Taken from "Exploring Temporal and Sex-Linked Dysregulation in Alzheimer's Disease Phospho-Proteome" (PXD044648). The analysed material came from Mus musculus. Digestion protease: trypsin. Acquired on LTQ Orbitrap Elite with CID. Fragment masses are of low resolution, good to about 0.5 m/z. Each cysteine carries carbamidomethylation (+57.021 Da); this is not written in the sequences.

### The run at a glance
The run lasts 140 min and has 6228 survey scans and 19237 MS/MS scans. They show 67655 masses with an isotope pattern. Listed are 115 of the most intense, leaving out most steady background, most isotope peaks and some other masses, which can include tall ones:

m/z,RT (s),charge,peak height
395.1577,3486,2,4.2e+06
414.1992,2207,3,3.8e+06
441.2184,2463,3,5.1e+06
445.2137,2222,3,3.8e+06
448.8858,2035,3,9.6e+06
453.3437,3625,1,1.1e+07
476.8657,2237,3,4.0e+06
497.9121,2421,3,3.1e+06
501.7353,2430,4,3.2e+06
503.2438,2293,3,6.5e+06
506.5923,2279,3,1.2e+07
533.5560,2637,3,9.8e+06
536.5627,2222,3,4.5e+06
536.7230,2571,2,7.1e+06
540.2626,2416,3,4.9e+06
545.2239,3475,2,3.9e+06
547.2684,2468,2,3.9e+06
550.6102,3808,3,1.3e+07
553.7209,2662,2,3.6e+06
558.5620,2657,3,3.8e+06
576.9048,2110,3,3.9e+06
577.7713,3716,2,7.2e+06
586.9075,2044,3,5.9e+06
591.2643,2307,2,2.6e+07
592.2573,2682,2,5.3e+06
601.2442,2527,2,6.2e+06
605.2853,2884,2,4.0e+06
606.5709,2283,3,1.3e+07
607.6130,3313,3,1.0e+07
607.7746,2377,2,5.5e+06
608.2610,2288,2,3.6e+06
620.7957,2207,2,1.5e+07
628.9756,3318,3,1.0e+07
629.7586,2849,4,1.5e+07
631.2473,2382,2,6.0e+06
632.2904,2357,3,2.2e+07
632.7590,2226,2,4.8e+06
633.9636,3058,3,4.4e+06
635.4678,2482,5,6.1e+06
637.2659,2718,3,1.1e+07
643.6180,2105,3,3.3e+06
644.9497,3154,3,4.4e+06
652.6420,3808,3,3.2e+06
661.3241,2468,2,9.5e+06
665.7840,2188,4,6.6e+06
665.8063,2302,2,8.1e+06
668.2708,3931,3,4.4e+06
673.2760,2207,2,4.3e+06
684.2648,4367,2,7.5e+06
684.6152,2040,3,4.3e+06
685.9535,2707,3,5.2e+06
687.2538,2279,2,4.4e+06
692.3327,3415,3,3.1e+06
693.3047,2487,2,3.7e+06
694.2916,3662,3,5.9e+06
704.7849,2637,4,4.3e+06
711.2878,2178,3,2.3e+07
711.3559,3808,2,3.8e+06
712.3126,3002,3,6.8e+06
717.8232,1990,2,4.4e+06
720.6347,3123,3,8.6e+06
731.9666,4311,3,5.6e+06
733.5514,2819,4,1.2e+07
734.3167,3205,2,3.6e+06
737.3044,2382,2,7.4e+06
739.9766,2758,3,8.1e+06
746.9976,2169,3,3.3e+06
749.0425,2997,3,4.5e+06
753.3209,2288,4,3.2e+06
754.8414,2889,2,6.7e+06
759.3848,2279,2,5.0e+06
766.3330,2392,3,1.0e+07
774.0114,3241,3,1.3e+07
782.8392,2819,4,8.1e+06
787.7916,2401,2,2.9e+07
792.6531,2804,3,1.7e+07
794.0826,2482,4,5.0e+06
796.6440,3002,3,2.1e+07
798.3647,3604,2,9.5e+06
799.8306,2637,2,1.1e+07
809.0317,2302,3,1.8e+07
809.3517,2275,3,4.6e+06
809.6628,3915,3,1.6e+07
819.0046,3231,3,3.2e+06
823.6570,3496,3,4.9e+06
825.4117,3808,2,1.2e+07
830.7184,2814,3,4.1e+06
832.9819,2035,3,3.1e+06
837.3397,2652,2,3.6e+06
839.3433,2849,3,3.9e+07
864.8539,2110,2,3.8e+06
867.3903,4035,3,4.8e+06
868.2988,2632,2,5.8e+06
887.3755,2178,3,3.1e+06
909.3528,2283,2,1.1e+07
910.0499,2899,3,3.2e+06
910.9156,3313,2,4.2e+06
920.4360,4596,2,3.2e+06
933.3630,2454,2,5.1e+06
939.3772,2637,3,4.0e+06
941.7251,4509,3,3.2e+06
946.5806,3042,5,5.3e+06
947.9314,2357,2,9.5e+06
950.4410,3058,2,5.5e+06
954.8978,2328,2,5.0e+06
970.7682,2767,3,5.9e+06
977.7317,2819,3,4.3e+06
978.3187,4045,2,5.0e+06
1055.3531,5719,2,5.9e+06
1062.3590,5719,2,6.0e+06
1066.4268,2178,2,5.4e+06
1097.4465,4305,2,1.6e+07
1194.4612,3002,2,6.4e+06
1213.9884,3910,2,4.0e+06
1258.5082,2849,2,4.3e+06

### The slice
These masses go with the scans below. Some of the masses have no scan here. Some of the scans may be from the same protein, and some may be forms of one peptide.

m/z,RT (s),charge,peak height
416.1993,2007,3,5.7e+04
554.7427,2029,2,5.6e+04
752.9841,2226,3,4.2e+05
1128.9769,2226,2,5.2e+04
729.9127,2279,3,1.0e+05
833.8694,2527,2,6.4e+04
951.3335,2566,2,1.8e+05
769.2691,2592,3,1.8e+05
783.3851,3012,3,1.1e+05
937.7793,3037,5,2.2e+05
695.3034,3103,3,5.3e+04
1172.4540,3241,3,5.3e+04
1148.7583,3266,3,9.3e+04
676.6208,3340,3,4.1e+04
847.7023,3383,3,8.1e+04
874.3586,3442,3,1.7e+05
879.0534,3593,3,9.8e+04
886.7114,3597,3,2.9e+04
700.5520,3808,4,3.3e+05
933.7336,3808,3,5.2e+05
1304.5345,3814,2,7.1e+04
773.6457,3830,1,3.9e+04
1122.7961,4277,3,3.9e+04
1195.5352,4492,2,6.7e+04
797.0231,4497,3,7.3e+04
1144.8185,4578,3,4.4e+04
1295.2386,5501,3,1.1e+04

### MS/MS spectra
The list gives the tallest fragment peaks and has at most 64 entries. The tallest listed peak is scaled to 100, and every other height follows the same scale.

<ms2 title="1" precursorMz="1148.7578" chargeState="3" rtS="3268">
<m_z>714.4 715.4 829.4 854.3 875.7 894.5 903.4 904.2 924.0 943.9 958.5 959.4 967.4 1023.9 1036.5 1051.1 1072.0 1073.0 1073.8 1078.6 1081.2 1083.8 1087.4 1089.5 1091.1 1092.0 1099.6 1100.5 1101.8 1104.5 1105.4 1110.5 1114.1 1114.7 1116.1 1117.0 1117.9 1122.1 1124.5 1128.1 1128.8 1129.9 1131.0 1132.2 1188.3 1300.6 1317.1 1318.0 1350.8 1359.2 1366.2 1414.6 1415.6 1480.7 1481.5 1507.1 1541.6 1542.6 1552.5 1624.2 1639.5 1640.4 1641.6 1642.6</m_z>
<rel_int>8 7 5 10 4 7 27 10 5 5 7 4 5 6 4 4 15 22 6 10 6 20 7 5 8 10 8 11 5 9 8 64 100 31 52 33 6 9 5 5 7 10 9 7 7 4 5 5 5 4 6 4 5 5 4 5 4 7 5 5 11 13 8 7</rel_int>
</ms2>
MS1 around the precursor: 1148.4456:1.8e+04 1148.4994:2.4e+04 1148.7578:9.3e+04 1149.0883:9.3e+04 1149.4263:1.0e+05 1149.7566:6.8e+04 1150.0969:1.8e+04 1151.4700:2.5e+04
Fragment ions: y7 at 714.4, y8 +D at 829.4, y10 +EE at 1087.4, y25 2+ at 1415.6, b15 at 1639.5, b20 2+ at 1128.8, b25 2+ at 1414.6, y12-NH3 at 1300.6, b24-H3PO4 2+ at 1317.1, y16 2+ or b17-H3PO4 2+ at 903.4, precursor-H3PO4 3+ at 1116.1
Leading candidate: ELVGDTGS(ph)QEGDNEQPS(ph)GS(ph)ETEEDPSASPQK, speculative, 35%; ELVGDT(ph)GSQEGDNEQPS(ph)GS(ph)ETEEDPSASPQK, speculative, 20%; ELVGDTGS(ph)QEGDNEQPSGS(ph)ET(ph)EEDPSASPQK, speculative, 10%; ELVGDT(ph)GSQEGDNEQPSGS(ph)ET(ph)EEDPSASPQK, speculative, 5%
The peaks do not settle the modification site.

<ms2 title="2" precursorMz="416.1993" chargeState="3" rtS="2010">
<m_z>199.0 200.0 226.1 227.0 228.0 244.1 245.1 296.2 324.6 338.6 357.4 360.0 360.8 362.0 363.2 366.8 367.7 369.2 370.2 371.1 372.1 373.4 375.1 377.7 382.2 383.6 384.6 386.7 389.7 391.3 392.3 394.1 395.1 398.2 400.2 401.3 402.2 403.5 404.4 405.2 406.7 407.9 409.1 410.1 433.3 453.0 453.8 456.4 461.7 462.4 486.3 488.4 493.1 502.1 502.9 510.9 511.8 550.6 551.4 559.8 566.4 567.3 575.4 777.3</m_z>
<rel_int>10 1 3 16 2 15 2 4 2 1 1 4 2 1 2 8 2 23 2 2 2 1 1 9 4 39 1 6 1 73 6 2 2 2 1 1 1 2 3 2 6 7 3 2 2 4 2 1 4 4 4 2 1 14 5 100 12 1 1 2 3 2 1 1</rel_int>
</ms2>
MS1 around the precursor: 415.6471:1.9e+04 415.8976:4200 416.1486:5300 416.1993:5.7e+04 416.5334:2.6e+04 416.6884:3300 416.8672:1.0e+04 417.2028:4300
Fragment ions: y2 +PK at 244.1, y9 2+ at 510.9, b2 +PE at 227.0, y2-H2O at 226.1, y9-H3PO4 2+ at 461.7, b7-H3PO4 2+ at 369.2, a2 at 199.0, a3 at 296.2, precursor-H3PO4 3+ at 383.6
Leading candidate: PEPSRST(ph)PAPK, tentative, 55%; PEPSRS(ph)TPAPK, tentative, 40%
The peaks do not settle the modification site.

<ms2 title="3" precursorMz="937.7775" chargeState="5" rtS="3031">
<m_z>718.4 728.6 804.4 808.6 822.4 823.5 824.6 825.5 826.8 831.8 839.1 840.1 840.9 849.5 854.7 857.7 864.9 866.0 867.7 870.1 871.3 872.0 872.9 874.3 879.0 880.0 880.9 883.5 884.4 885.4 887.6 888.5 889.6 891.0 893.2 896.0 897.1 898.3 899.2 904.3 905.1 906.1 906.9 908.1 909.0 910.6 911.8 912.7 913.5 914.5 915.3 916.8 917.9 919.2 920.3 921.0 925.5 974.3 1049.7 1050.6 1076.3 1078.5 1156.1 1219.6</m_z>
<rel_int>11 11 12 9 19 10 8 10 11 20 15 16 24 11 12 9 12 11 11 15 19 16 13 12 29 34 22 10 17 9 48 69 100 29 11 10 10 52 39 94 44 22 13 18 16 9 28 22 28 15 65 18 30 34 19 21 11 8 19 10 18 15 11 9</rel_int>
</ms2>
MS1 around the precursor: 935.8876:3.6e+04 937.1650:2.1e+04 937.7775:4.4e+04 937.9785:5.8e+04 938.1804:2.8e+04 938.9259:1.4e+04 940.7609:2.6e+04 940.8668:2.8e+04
Fragment ions: nothing assigned
Leading candidate: no peptide assigned

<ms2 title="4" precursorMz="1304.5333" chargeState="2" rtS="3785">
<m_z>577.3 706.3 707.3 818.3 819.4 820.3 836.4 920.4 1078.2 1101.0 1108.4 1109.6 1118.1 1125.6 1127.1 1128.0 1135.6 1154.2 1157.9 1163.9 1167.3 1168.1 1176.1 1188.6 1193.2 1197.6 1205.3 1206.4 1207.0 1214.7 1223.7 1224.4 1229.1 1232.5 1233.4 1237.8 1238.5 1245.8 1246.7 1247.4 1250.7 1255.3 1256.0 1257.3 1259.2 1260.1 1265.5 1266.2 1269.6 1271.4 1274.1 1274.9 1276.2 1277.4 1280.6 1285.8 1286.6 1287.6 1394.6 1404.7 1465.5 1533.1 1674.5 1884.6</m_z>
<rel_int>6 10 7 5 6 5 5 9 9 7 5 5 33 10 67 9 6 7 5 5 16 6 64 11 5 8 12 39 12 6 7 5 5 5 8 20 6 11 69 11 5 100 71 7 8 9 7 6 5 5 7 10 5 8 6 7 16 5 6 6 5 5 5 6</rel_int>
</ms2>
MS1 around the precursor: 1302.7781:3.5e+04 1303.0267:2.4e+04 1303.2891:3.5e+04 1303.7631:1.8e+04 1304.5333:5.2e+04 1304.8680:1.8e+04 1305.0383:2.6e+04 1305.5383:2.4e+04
Fragment ions: y5 at 577.3, y6 +E at 706.3, y7 +I at 819.4, y8 +T at 920.4, y21 2+ at 1176.1, y22 2+ +L at 1232.5, b9 at 836.4, b12 +SSD at 1125.6, y10-H2O at 1197.6, y12-H2O at 1465.5, y15-H3PO4 at 1674.5, y21-H3PO4 2+ at 1127.1, b9-H2O at 818.3, precursor-H3PO4 2+ at 1255.3
Leading candidate: GSLPPAALESSDS(ph)TNT(ph)TIEDEDAK, speculative, 20%; GSLPPAALESSDS(ph)T(ph)NTTIEDEDAK, speculative, 15%; GSLPPAALES(ph)SDS(ph)TNTTIEDEDAK, speculative, 10%; GSLPPAALES(ph)SDST(ph)NTTIEDEDAK, speculative, 10%
The peaks do not settle the modification site.

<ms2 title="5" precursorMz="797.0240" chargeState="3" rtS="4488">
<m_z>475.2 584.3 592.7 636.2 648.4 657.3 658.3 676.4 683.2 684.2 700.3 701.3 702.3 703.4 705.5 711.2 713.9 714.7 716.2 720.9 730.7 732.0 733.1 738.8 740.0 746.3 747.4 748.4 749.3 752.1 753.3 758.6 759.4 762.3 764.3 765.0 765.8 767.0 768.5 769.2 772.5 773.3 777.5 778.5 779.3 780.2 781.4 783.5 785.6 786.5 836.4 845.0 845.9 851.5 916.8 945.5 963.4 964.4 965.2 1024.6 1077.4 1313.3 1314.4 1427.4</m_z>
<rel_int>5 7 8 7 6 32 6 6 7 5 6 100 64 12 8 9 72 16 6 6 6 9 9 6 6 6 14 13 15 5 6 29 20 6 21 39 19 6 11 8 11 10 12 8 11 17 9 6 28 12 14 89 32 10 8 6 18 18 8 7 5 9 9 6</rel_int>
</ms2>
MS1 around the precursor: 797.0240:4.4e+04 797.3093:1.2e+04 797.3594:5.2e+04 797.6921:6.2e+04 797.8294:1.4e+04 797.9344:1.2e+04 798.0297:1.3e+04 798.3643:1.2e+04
Fragment ions: y4 at 475.2, y6 +PE at 701.3, y8 +YV at 963.4, b6 at 711.2, b11 2+ at 592.7, b12 +E at 1313.3, b12 2+ at 657.3, b13 2+ +I at 713.9, b15 2+ +YV at 845.0, y7-NH3 at 783.5, y8-H2O at 945.5, b7-H3PO4 at 700.3, b7-H2O at 780.2, b12-H2O 2+ at 648.4, b14-H3PO4 2+ at 746.3, b7-H2O 13C at 781.4
Leading candidate: QNS(ph)ATESADSIEIYVPEAQTR, fair, 70%; QNSAT(ph)ESADSIEIYVPEAQTR, speculative, 15%
The peaks do not settle the modification site.

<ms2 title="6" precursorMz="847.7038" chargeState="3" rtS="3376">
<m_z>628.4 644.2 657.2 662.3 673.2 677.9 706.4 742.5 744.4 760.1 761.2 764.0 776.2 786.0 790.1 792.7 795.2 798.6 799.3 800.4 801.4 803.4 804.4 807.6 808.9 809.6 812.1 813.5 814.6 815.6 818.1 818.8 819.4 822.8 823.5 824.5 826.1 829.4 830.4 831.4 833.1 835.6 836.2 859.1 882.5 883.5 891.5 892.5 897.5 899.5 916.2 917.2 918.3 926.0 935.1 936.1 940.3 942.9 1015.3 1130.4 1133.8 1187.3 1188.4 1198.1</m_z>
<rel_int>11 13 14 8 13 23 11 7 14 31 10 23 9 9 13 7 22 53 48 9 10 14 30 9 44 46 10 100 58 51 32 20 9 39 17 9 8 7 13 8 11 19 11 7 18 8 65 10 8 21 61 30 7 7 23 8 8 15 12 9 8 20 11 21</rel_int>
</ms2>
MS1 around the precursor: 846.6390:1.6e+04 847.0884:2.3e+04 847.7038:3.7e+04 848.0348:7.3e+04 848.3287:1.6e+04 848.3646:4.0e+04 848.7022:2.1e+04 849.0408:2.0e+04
Fragment ions: y5 at 673.2, y6 +S at 760.1, y7 +V at 859.1, y8 +G at 916.2, y9 +V at 1015.3, y10 +D at 1130.4, y11 +G at 1187.3, y15 2+ at 801.4, y17 2+ +PV at 899.5, y18 2+ +S at 942.9, b6 at 657.2, b7 +S at 744.4, b9 +PV at 940.3, b12 2+ +AED at 628.4, b13 2+ +V at 677.9, b14 2+ +G at 706.4, b15 2+ +D at 764.0, b16 2+ +V at 813.5, b18 2+ +GV at 891.5, b19 2+ +S at 935.1, y6-H3PO4 at 662.3, b19-H2O 2+ at 926.0, b23 2+ or y23-H2O 2+ at 1198.1, y8 13C at 917.2, y11 13C at 1188.4
Leading candidate: KEEQAASPVAEDVGDVGVSS(ph)DDEK, fair, 80%; KEEQAASPVAEDVGDVGVS(ph)SDDEK, speculative, 20%
The peaks do not settle the modification site.

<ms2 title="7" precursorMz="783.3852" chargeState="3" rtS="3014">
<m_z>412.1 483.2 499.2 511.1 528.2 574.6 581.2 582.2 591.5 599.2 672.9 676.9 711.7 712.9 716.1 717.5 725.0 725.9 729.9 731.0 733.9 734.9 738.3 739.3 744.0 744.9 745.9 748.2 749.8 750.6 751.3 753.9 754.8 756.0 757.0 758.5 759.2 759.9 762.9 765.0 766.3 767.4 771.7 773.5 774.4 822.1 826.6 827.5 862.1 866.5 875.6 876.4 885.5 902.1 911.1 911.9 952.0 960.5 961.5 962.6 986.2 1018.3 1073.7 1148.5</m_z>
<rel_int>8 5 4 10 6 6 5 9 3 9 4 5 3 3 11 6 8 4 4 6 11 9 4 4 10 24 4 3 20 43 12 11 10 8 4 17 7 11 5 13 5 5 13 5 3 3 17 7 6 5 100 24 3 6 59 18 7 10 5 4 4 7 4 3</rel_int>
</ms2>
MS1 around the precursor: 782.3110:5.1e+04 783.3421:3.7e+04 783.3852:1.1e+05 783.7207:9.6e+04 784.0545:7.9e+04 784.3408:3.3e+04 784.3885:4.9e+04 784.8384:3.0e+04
Fragment ions: y5 at 499.2, y7 +TS(ph) at 767.4, y10 +PQR at 1148.5, y12 2+ +PV at 672.9, y16 2+ at 875.6, y17 2+ +A at 911.1, y18 2+ +V at 960.5, b5 at 528.2, b6 +A at 599.2, y17-H3PO4 2+ at 862.1, b4-NH3 at 412.1, b5-NH3 at 511.1, b6-H2O at 581.2, b6-NH3 at 582.2, precursor-H3PO4 3+ at 750.6
Leading candidate: QGQDVAPPPNPVPQRTS(ph)PTGPK, fair, 80%; QGQDVAPPPNPVPQRT(ph)SPTGPK, speculative, 10%
The peaks do not settle the modification site.

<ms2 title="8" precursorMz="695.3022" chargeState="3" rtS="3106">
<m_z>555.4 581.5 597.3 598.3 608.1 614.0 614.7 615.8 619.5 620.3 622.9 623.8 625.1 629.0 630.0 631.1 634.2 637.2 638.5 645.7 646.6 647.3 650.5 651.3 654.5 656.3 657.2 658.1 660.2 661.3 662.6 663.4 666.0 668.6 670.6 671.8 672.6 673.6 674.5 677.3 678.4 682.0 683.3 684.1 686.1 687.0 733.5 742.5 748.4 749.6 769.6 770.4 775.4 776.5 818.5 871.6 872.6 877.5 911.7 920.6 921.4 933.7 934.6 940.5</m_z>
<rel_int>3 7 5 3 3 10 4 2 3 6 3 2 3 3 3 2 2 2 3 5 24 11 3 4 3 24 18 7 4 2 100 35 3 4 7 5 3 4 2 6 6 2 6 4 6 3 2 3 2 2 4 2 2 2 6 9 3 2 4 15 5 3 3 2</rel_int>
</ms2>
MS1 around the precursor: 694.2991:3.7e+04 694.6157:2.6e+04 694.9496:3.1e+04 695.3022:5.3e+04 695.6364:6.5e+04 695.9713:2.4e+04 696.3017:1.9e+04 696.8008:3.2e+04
Fragment ions: y6 at 748.4, b6 at 742.5, b17 3+ at 646.6, y16-H3PO4 2+ at 871.6, y16 2+ or b17-H3PO4 2+ at 920.6, precursor-H3PO4 3+ at 662.6
Leading candidate: IMGFHRPGSGS(ph)EEENQTK, tentative, 50%; IMGFHRPGS(ph)GSEEENQTK, tentative, 40%
The peaks do not settle the modification site.

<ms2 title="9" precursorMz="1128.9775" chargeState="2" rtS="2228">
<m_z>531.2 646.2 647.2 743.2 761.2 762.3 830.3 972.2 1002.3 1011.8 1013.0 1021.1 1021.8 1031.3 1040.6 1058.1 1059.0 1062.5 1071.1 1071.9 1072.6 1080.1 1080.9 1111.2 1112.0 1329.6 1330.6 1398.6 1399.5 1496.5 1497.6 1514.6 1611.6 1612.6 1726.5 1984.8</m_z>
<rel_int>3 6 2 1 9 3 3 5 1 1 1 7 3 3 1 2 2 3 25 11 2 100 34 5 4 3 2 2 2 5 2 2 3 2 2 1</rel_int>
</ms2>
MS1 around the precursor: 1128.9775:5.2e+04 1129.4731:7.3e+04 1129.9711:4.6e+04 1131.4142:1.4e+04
Fragment ions: y11 at 1329.6, y12 +S(ph) at 1496.5, y17 2+ at 1021.1, b7 at 761.2, b15 at 1726.5, y12-H3PO4 at 1398.6, y17-H3PO4 2+ at 972.2, b7-H2O at 743.2, b8-H3PO4 at 830.3, b18-H3PO4 at 1984.8, precursor-H3PO4 2+ at 1080.1, b7 13C at 762.3, y11 13C at 1330.6, y12 13C at 1497.6
Leading candidate: TDRGTDDS(ph)PKNSQEDLQDR, good, 85%

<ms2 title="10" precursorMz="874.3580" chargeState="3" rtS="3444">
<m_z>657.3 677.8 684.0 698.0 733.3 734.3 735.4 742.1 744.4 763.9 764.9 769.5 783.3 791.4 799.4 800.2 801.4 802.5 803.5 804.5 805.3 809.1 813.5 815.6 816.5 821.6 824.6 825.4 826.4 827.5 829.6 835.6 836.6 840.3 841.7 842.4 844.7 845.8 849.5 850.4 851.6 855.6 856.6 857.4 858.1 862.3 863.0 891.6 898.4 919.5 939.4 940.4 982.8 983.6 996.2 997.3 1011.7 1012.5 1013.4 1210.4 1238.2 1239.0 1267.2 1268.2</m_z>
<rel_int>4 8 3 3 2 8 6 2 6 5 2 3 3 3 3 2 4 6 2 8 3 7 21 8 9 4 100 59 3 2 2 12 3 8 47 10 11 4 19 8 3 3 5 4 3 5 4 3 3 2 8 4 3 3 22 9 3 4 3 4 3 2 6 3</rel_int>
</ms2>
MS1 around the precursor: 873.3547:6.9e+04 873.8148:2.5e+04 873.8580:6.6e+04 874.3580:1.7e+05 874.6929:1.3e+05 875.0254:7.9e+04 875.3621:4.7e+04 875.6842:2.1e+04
Fragment ions: y6 at 840.3, y8 +GV at 996.2, y10 +DV at 1210.4, b6 at 657.3, b7 +S at 744.4, b13 2+ at 677.8, y8-H3PO4 at 898.4, b8-NH3 at 824.6, b16-H2O 2+ at 804.5, b16 2+ or a8 at 813.5, b8-NH3 13C at 825.4, y8 13C at 997.3
Leading candidate: KEEQAASPVAEDVGDVGVS(ph)S(ph)DDEK, firm, 99%

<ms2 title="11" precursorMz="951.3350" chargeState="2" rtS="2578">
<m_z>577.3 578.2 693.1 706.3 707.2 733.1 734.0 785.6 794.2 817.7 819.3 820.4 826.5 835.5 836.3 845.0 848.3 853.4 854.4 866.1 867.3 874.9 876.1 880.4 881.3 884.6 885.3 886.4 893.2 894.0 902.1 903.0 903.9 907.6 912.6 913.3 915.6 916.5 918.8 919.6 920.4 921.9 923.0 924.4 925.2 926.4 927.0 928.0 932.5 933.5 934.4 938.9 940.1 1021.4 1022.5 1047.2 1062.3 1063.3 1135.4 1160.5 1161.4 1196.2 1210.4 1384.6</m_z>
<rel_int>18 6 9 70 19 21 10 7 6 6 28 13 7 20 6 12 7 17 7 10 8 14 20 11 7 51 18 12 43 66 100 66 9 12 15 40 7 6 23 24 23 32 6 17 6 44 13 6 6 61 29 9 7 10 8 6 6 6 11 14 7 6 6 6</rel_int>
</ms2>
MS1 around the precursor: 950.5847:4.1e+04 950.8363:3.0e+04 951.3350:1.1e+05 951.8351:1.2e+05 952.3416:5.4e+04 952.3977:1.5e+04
Fragment ions: y5 at 577.3, y6 +E at 706.3, y7 +I at 819.3, y9 +TT at 1021.4, y10 +N at 1135.4, b10 at 1196.2, precursor-H3PO4 2+ at 902.1, y5 13C at 578.2, y6 13C at 707.2, y7 13C at 820.4, y9 13C at 1022.5
Leading candidate: ESS(ph)DS(ph)TNTTIEDEDAK, speculative, 35%; ES(ph)SDS(ph)TNTTIEDEDAK, speculative, 15%; ESS(ph)DST(ph)NTTIEDEDAK, speculative, 15%; ESSDS(ph)T(ph)NTTIEDEDAK, speculative, 15%
The peaks do not settle the modification site.

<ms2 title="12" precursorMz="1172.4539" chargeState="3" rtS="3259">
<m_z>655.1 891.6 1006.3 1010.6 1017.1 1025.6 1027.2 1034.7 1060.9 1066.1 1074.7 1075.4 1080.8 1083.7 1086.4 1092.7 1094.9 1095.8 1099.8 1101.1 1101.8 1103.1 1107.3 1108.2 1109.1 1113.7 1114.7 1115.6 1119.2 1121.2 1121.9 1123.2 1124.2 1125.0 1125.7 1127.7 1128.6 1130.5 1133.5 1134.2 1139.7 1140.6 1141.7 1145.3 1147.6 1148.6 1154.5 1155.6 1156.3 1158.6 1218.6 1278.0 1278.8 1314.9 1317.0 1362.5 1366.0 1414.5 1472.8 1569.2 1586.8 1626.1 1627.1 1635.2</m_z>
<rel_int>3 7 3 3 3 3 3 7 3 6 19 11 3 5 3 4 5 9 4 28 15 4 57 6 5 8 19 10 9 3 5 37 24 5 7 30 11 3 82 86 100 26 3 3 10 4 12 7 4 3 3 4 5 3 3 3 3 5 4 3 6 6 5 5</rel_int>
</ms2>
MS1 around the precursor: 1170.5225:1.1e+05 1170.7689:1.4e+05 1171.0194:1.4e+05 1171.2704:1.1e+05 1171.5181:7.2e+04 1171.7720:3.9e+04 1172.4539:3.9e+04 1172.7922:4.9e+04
Fragment ions: nothing assigned
Leading candidate: no confident match

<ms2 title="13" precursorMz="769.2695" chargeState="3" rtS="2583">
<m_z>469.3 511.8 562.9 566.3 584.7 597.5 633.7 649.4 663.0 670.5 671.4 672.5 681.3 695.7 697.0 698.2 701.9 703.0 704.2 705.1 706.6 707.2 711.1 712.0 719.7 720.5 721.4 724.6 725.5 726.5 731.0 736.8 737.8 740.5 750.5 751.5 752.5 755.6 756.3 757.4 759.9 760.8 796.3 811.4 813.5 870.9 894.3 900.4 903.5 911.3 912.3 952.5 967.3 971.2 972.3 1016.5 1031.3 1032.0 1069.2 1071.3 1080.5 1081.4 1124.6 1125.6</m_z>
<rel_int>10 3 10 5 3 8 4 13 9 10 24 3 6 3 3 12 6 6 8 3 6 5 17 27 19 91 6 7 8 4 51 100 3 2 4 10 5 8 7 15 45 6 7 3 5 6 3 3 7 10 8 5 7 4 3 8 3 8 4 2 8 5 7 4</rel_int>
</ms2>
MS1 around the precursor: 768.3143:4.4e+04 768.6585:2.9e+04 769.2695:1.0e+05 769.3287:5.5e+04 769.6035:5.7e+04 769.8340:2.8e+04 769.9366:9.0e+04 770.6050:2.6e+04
Fragment ions: y4 at 566.3, y5 +D at 681.3, y6 +D at 796.3, y7 +D at 911.3, b11 2+ at 698.2, b16 2+ at 1016.5, b7-H3PO4 at 757.4, b10-H3PO4 2+ at 584.7, b11-H3PO4 2+ at 649.4, b15-H3PO4 2+ at 903.5, b16-H3PO4 2+ at 967.3, b17-H3PO4 2+ at 1031.3, precursor-H3PO4 3+ at 736.8
Leading candidate: KS(ph)LDSDES(ph)EDEDDDYQQK, tentative, 55%; KSLDS(ph)DES(ph)EDEDDDYQQK, speculative, 35%; KS(ph)LDS(ph)DESEDEDDDYQQK, speculative, 5%
The peaks do not settle the modification site.

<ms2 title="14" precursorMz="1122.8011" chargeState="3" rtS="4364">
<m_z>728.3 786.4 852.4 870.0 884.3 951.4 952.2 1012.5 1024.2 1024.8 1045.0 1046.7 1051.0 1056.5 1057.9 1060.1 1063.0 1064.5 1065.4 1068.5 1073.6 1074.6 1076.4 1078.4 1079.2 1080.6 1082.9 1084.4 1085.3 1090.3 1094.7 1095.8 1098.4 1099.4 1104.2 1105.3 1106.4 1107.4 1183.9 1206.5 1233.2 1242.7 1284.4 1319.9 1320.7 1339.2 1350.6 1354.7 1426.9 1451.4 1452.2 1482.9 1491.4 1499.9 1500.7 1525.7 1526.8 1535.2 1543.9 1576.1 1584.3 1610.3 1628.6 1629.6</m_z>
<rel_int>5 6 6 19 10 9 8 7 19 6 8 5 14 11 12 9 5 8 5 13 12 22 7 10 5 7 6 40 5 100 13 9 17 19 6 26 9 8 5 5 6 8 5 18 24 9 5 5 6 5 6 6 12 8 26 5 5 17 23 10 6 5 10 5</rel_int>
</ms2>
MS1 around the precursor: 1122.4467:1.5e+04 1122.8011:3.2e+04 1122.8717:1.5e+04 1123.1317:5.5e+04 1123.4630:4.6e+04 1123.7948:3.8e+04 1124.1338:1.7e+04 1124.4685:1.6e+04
Fragment ions: y6 at 728.3, y7 +R at 884.3, y9 +TV at 1084.4, y15 2+ at 870.0, y16 2+ +Y at 951.4, y18 2+ +ED at 1073.6, y28 2+ at 1584.3, b13 at 1350.6, b15 +DY at 1628.6, b24 2+ at 1319.9, y28-H3PO4 2+ at 1535.2, b25-H3PO4 2+ at 1354.7, precursor-H3PO4 3+ at 1090.3, y9 13C at 1085.3, b15 13C at 1629.6
Leading candidate: AQPAPPELNSESEDYS(ph)PSSSETVRS(ph)PNSPF, tentative, 45%; AQPAPPELNSESEDYS(ph)PSSSETVRSPNS(ph)PF, tentative, 40%
The peaks do not settle the modification site.

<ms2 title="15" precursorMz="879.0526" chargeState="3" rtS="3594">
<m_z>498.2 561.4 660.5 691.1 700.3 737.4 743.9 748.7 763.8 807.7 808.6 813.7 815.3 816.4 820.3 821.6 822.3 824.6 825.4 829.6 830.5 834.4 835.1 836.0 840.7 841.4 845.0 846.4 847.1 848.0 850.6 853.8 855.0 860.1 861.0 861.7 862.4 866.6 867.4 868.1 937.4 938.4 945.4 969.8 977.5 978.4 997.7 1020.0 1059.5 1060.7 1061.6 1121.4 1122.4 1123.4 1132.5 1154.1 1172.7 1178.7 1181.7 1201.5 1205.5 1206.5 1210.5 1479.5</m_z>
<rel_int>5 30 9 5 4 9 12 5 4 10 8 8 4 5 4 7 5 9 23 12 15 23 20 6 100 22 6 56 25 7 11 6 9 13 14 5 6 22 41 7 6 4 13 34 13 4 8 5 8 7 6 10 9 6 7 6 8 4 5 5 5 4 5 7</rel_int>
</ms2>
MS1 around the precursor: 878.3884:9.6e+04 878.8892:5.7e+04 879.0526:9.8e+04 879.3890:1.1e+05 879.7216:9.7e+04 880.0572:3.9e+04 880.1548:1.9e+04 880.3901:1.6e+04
Fragment ions: y6 at 737.4, y7 +E at 866.6, y8 +A at 937.4, y10 +PS at 1121.4, y10 2+ at 561.4, y12 2+ +PT at 660.5, y13 2+ +S(ph) at 743.9, y17 2+ at 977.5, y20 2+ +GES(ph) at 1154.1, y21 2+ +L at 1210.5, y21 3+ at 807.7, b21 2+ at 1181.7, b5-NH3 at 498.2, b18-H2O 2+ or b18-NH3 2+ at 969.8, precursor-H3PO4 3+ at 846.4, y10 13C at 1122.4
Leading candidate: QSLGES(ph)PRTLS(ph)PTPSAEGYQDVR, fair, 65%; QSLGES(ph)PRTLSPT(ph)PSAEGYQDVR, speculative, 25%
The peaks do not settle the modification site.

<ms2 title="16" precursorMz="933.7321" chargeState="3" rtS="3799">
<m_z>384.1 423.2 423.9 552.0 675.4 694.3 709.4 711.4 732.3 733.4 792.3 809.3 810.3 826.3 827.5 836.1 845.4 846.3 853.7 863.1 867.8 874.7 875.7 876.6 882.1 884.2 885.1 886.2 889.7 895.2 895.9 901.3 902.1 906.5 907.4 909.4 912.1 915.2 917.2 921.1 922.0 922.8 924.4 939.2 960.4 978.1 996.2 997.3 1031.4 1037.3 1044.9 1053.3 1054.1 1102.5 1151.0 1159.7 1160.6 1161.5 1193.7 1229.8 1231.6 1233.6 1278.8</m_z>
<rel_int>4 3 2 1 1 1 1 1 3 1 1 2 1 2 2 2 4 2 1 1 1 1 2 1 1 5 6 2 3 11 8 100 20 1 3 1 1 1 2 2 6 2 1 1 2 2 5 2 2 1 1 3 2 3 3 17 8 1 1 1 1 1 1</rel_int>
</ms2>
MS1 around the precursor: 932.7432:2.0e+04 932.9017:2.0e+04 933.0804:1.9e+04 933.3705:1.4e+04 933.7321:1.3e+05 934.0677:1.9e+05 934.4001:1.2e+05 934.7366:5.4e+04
Fragment ions: y6 at 732.3, y7 +L at 845.4, y7 2+ at 423.2, y8 +D at 960.4, y9 +A at 1031.4, y10 +A at 1102.5, y19 2+ at 1053.3, y21 2+ +PD at 1159.7, b4-H3PO4 at 384.1, precursor-H3PO4 3+ at 901.3, y6 13C at 733.4, y7 13C at 846.3
Leading candidate: RSAS(ph)PDDDLGSSNWEAADLGNEERK, good, 85%; RS(ph)ASPDDDLGSSNWEAADLGNEERK, speculative, 10%
The peaks do not settle the modification site.

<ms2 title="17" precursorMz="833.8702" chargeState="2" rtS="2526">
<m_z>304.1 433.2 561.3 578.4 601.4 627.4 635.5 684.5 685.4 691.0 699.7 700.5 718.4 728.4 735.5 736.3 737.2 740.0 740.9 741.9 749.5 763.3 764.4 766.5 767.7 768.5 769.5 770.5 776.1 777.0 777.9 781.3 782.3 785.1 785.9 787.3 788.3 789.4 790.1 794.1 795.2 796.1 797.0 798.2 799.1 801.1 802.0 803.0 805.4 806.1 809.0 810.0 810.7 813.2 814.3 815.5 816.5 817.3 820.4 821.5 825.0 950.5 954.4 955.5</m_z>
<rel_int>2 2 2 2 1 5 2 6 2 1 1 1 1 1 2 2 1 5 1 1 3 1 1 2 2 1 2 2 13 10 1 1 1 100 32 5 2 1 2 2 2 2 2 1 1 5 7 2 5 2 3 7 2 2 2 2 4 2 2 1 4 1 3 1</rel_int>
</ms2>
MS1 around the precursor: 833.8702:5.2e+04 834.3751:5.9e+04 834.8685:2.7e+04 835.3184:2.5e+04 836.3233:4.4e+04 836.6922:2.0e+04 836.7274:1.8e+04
Fragment ions: y2 +ER at 304.1, y3 +E at 433.2, y6 +PEK at 787.3, y7 +S(ph) at 954.4, y10 2+ +GLE at 627.4, y11 2+ +N at 684.5, y6-H2O at 769.5, y10-H3PO4 2+ at 578.4, y11-H3PO4 2+ at 635.5, y13-NH3 2+ at 776.1, b8-H3PO4 at 782.3, precursor-H3PO4 2+ at 785.1, precursor-H2O 2+ at 825.0, y6 13C at 788.3, y7 13C at 955.5
Leading candidate: VAENGLES(ph)PEKEER, firm, 99%

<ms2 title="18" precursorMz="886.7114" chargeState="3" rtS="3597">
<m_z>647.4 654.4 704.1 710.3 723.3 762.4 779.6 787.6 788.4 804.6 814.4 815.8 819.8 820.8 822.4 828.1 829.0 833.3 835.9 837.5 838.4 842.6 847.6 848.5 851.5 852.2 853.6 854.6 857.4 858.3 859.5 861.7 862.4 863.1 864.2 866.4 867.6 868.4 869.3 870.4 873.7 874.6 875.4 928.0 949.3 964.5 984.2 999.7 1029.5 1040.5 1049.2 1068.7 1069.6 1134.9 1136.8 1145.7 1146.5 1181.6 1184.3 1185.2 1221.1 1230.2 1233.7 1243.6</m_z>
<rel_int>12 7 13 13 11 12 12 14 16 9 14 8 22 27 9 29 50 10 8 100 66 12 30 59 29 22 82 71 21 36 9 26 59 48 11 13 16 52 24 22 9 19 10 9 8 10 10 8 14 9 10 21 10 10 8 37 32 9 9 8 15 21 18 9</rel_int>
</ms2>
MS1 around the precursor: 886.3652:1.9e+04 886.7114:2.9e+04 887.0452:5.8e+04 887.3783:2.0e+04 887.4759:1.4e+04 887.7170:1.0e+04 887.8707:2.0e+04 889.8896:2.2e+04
Fragment ions: y8 at 862.4, y9 +S(ph) at 1029.5, y11 2+ +DY at 654.4, y13 2+ +SE at 762.4, y17 2+ at 984.2, y20 2+ +PPE at 1145.7, b8 at 804.6, y18-H3PO4 2+ at 999.7, y20-H2O 2+ at 1136.8, precursor-H3PO4 3+ at 853.6
Leading candidate: AQPAPPELNSESEDYS(ph)PSSSETVR as its M+1 isotope, tentative, 40%; AQPAPPELNSESEDY(ph)SPSSSETVR as its M+1 isotope, speculative, 15%; AQPAPPELN(deam)SESEDY(ph)SPSSSETVR, speculative, 5%

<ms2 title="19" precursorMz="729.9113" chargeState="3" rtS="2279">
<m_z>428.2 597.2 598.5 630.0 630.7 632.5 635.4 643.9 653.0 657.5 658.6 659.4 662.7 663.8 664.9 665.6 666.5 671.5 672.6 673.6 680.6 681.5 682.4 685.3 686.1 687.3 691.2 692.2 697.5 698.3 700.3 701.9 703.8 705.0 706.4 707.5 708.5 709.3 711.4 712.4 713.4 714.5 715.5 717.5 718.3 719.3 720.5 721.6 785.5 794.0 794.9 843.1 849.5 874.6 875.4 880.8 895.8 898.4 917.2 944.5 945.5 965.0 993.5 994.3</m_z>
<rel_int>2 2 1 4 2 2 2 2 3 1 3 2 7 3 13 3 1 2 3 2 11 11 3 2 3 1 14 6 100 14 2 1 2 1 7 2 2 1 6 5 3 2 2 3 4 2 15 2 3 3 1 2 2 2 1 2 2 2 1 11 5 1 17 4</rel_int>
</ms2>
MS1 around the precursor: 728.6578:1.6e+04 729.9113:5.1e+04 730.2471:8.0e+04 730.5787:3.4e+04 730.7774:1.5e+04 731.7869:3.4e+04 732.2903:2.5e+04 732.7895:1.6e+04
Fragment ions: y18 2+ at 993.5, y13-H3PO4 2+ at 653.0, y15-H3PO4 2+ at 794.0, y18-H3PO4 2+ at 944.5, precursor-H3PO4 3+ at 697.5
Leading candidate: AMGDEDS(ph)DESGGGS(ph)PKPS(ph)PK, speculative, 20%; AMGDEDS(ph)DES(ph)GGGS(ph)PKPSPK, speculative, 15%; AMGDEDSDES(ph)GGGS(ph)PKPS(ph)PK, speculative, 5%; AMGDEDS(ph)DES(ph)GGGSPKPS(ph)PK, speculative, 5%
The peaks do not settle the modification site.

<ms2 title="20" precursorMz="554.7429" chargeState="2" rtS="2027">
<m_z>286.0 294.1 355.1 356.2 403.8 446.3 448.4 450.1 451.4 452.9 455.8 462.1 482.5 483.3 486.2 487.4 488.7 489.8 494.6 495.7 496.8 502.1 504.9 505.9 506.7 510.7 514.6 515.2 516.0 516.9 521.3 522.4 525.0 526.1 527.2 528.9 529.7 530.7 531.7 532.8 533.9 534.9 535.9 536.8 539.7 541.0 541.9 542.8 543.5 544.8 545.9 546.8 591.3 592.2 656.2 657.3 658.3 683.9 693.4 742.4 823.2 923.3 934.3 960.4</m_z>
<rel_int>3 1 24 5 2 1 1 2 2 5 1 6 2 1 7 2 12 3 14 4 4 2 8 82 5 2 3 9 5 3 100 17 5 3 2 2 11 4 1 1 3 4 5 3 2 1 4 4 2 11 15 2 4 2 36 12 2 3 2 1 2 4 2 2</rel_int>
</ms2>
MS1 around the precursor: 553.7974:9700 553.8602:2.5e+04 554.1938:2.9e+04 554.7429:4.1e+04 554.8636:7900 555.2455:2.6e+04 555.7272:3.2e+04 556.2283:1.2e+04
Fragment ions: nothing assigned
Leading candidate: no reliable match

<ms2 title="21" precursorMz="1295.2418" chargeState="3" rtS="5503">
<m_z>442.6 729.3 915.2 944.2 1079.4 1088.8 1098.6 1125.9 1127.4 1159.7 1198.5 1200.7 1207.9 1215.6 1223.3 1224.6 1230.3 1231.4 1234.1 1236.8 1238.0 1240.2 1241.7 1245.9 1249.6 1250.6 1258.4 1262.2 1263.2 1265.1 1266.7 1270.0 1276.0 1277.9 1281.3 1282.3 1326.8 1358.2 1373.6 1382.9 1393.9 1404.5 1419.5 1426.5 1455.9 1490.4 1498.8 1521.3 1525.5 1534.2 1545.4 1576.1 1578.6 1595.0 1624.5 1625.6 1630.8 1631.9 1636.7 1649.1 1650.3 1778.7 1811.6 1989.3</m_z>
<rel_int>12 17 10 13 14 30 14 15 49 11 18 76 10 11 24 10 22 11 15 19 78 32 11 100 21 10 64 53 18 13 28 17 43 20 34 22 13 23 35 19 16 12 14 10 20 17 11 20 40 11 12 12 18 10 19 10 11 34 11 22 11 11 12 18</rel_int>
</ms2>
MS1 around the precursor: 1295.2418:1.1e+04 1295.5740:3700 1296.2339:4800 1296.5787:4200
Fragment ions: y13 2+ at 729.3, y14 +S(ph) at 1624.5, y20 2+ at 1127.4, y22 2+ +PE at 1240.2, y27 2+ at 1498.8, b13 at 1404.5, b28 2+ at 1545.4, b15 or y29 2+ at 1630.8, y14 13C at 1625.6
Leading candidate: APMPLLPS(ph)PPPPEPESSEDPIS(ph)PPEPQDLSSSICK as its M+1 isotope, speculative, 30%

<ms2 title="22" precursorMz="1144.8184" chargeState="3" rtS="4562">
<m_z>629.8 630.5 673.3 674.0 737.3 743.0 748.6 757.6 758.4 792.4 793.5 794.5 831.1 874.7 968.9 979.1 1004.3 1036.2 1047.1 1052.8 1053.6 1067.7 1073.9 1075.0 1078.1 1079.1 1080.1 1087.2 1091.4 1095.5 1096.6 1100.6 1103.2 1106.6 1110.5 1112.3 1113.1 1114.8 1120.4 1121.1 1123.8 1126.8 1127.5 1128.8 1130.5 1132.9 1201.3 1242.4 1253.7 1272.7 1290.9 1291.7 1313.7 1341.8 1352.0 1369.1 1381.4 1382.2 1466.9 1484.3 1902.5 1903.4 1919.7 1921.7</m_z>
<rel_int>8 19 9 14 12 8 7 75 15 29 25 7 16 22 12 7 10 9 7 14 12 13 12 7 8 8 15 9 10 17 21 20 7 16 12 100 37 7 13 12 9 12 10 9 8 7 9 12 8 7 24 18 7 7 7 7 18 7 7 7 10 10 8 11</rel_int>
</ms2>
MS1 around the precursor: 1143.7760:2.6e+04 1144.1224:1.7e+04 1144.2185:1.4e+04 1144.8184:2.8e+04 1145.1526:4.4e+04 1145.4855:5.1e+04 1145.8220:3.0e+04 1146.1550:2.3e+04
Fragment ions: y8 at 792.4, y12 2+ at 629.8, y15 2+ +PAS at 757.6, y16 2+ +F at 831.1, y17 2+ +S at 874.7, y21 2+ at 1126.8, y23 2+ +DD at 1242.4, y24 2+ +P at 1290.9, y25 2+ +T(ph) at 1381.4, b17 at 1919.7, b27 2+ at 1466.9, y21-H3PO4 2+ at 1078.1, b26-H3PO4 2+ at 1369.1, precursor-H3PO4 3+ at 1112.3
Leading candidate: GTTPSDLT(ph)PDDS(ph)PLQSFPASPTST(ph)PPPAPASR, speculative, 30%; GTTPSDLT(ph)PDDS(ph)PLQSFPASPTS(ph)TPPPAPASR, speculative, 15%
The peaks do not settle the modification site.

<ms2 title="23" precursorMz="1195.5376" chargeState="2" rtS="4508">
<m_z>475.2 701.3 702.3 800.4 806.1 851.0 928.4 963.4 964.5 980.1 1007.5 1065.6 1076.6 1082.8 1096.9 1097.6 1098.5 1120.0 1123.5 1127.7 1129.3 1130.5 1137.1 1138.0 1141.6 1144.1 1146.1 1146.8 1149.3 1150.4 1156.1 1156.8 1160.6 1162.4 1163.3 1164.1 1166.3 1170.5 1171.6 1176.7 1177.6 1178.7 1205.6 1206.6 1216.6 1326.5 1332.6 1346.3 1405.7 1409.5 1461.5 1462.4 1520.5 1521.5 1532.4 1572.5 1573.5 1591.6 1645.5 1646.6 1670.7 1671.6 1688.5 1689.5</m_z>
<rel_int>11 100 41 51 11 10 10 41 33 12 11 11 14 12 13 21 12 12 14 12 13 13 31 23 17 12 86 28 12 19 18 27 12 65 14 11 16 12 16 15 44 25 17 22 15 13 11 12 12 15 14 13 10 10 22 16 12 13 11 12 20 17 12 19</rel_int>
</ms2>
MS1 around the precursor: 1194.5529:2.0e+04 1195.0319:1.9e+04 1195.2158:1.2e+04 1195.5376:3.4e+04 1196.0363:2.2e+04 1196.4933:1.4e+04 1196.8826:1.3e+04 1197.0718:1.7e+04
Fragment ions: y4 at 475.2, y6 +PE at 701.3, y7 +V at 800.4, y8 +Y at 963.4, y9 +I at 1076.6, y10 +E at 1205.6, y12 +SI at 1405.7, y13 +D at 1520.5, y14 +A at 1591.6, b15 at 1688.5, b11-H2O at 1166.3, b13-NH3 at 1409.5, b14-NH3 at 1572.5, b15-H2O at 1670.7, precursor-H3PO4 2+ at 1146.1, y6 13C at 702.3, y13 13C at 1521.5, b14-NH3 13C at 1573.5, b15-H2O 13C at 1671.6
Leading candidate: QNS(ph)ATESADSIEIYVPEAQTR as its M+1 isotope, tentative, 45%; QNSAT(ph)ESADSIEIYVPEAQTR as its M+1 isotope, speculative, 25%; QNSATES(ph)ADSIEIYVPEAQTR as its M+1 isotope, speculative, 20%
The peaks do not settle the modification site.

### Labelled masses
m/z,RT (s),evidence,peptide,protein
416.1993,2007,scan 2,PEPSRST(ph)PAPK (site uncertain),H2bu2
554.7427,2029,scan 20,not assigned,-
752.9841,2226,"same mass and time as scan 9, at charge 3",TDRGTDDS(ph)PKNSQEDLQDR,Tceal3 (or a close relative)
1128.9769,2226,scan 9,TDRGTDDS(ph)PKNSQEDLQDR,Tceal3 (or a close relative)
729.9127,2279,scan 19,AMGDEDS(ph)DESGGGS(ph)PKPS(ph)PK (only a guess),"Dlgap4, if the peptide is right"
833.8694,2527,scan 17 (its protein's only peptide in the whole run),VAENGLES(ph)PEKEER,Lmtk3 (rests on one peptide)
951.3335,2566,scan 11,ESS(ph)DS(ph)TNTTIEDEDAK (only a guess),"Camk2b, if the peptide is right"
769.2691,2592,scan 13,KS(ph)LDSDES(ph)EDEDDDYQQK (site uncertain),Pdap1
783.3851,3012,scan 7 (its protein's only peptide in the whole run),QGQDVAPPPNPVPQRTS(ph)PTGPK (site uncertain),Mapre3 (rests on one peptide)
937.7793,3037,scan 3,not assigned,-
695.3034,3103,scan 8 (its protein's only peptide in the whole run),IMGFHRPGSGS(ph)EEENQTK (site uncertain),Camlg (rests on one peptide)
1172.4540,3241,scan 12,not assigned,-
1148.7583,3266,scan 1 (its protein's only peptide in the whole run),ELVGDTGS(ph)QEGDNEQPS(ph)GS(ph)ETEEDPSASPQK (only a guess),"Smim13, if the peptide is right (rests on one peptide)"
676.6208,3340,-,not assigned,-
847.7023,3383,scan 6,KEEQAASPVAEDVGDVGVSS(ph)DDEK (site uncertain),Lpin2
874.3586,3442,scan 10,KEEQAASPVAEDVGDVGVS(ph)S(ph)DDEK,Lpin2
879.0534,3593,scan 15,QSLGES(ph)PRTLS(ph)PTPSAEGYQDVR (site uncertain),Ablim1
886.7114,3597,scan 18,AQPAPPELNSESEDYS(ph)PSSSETVR as its M+1 isotope (only a guess),"Dclk1, if the peptide is right"
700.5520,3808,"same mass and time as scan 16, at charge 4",RSAS(ph)PDDDLGSSNWEAADLGNEERK (site uncertain),Smap
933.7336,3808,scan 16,RSAS(ph)PDDDLGSSNWEAADLGNEERK (site uncertain),Smap
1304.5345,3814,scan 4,GSLPPAALESSDS(ph)TNT(ph)TIEDEDAK (only a guess),"a variant or close relative of Camk2b, if the peptide is right"
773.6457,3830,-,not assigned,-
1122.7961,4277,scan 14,AQPAPPELNSESEDYS(ph)PSSSETVRS(ph)PNSPF (site uncertain),Dclk1
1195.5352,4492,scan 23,QNS(ph)ATESADSIEIYVPEAQTR as its M+1 isotope (site uncertain),Dlgap4
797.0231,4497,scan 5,QNS(ph)ATESADSIEIYVPEAQTR (site uncertain),Dlgap4
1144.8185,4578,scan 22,GTTPSDLT(ph)PDDS(ph)PLQSFPASPTST(ph)PPPAPASR (only a guess),"Jph3, if the peptide is right"
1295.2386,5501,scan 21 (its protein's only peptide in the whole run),APMPLLPS(ph)PPPPEPESSEDPIS(ph)PPEPQDLSSSICK as its M+1 isotope (only a guess),"Mecp2, if the peptide is right (rests on one peptide)"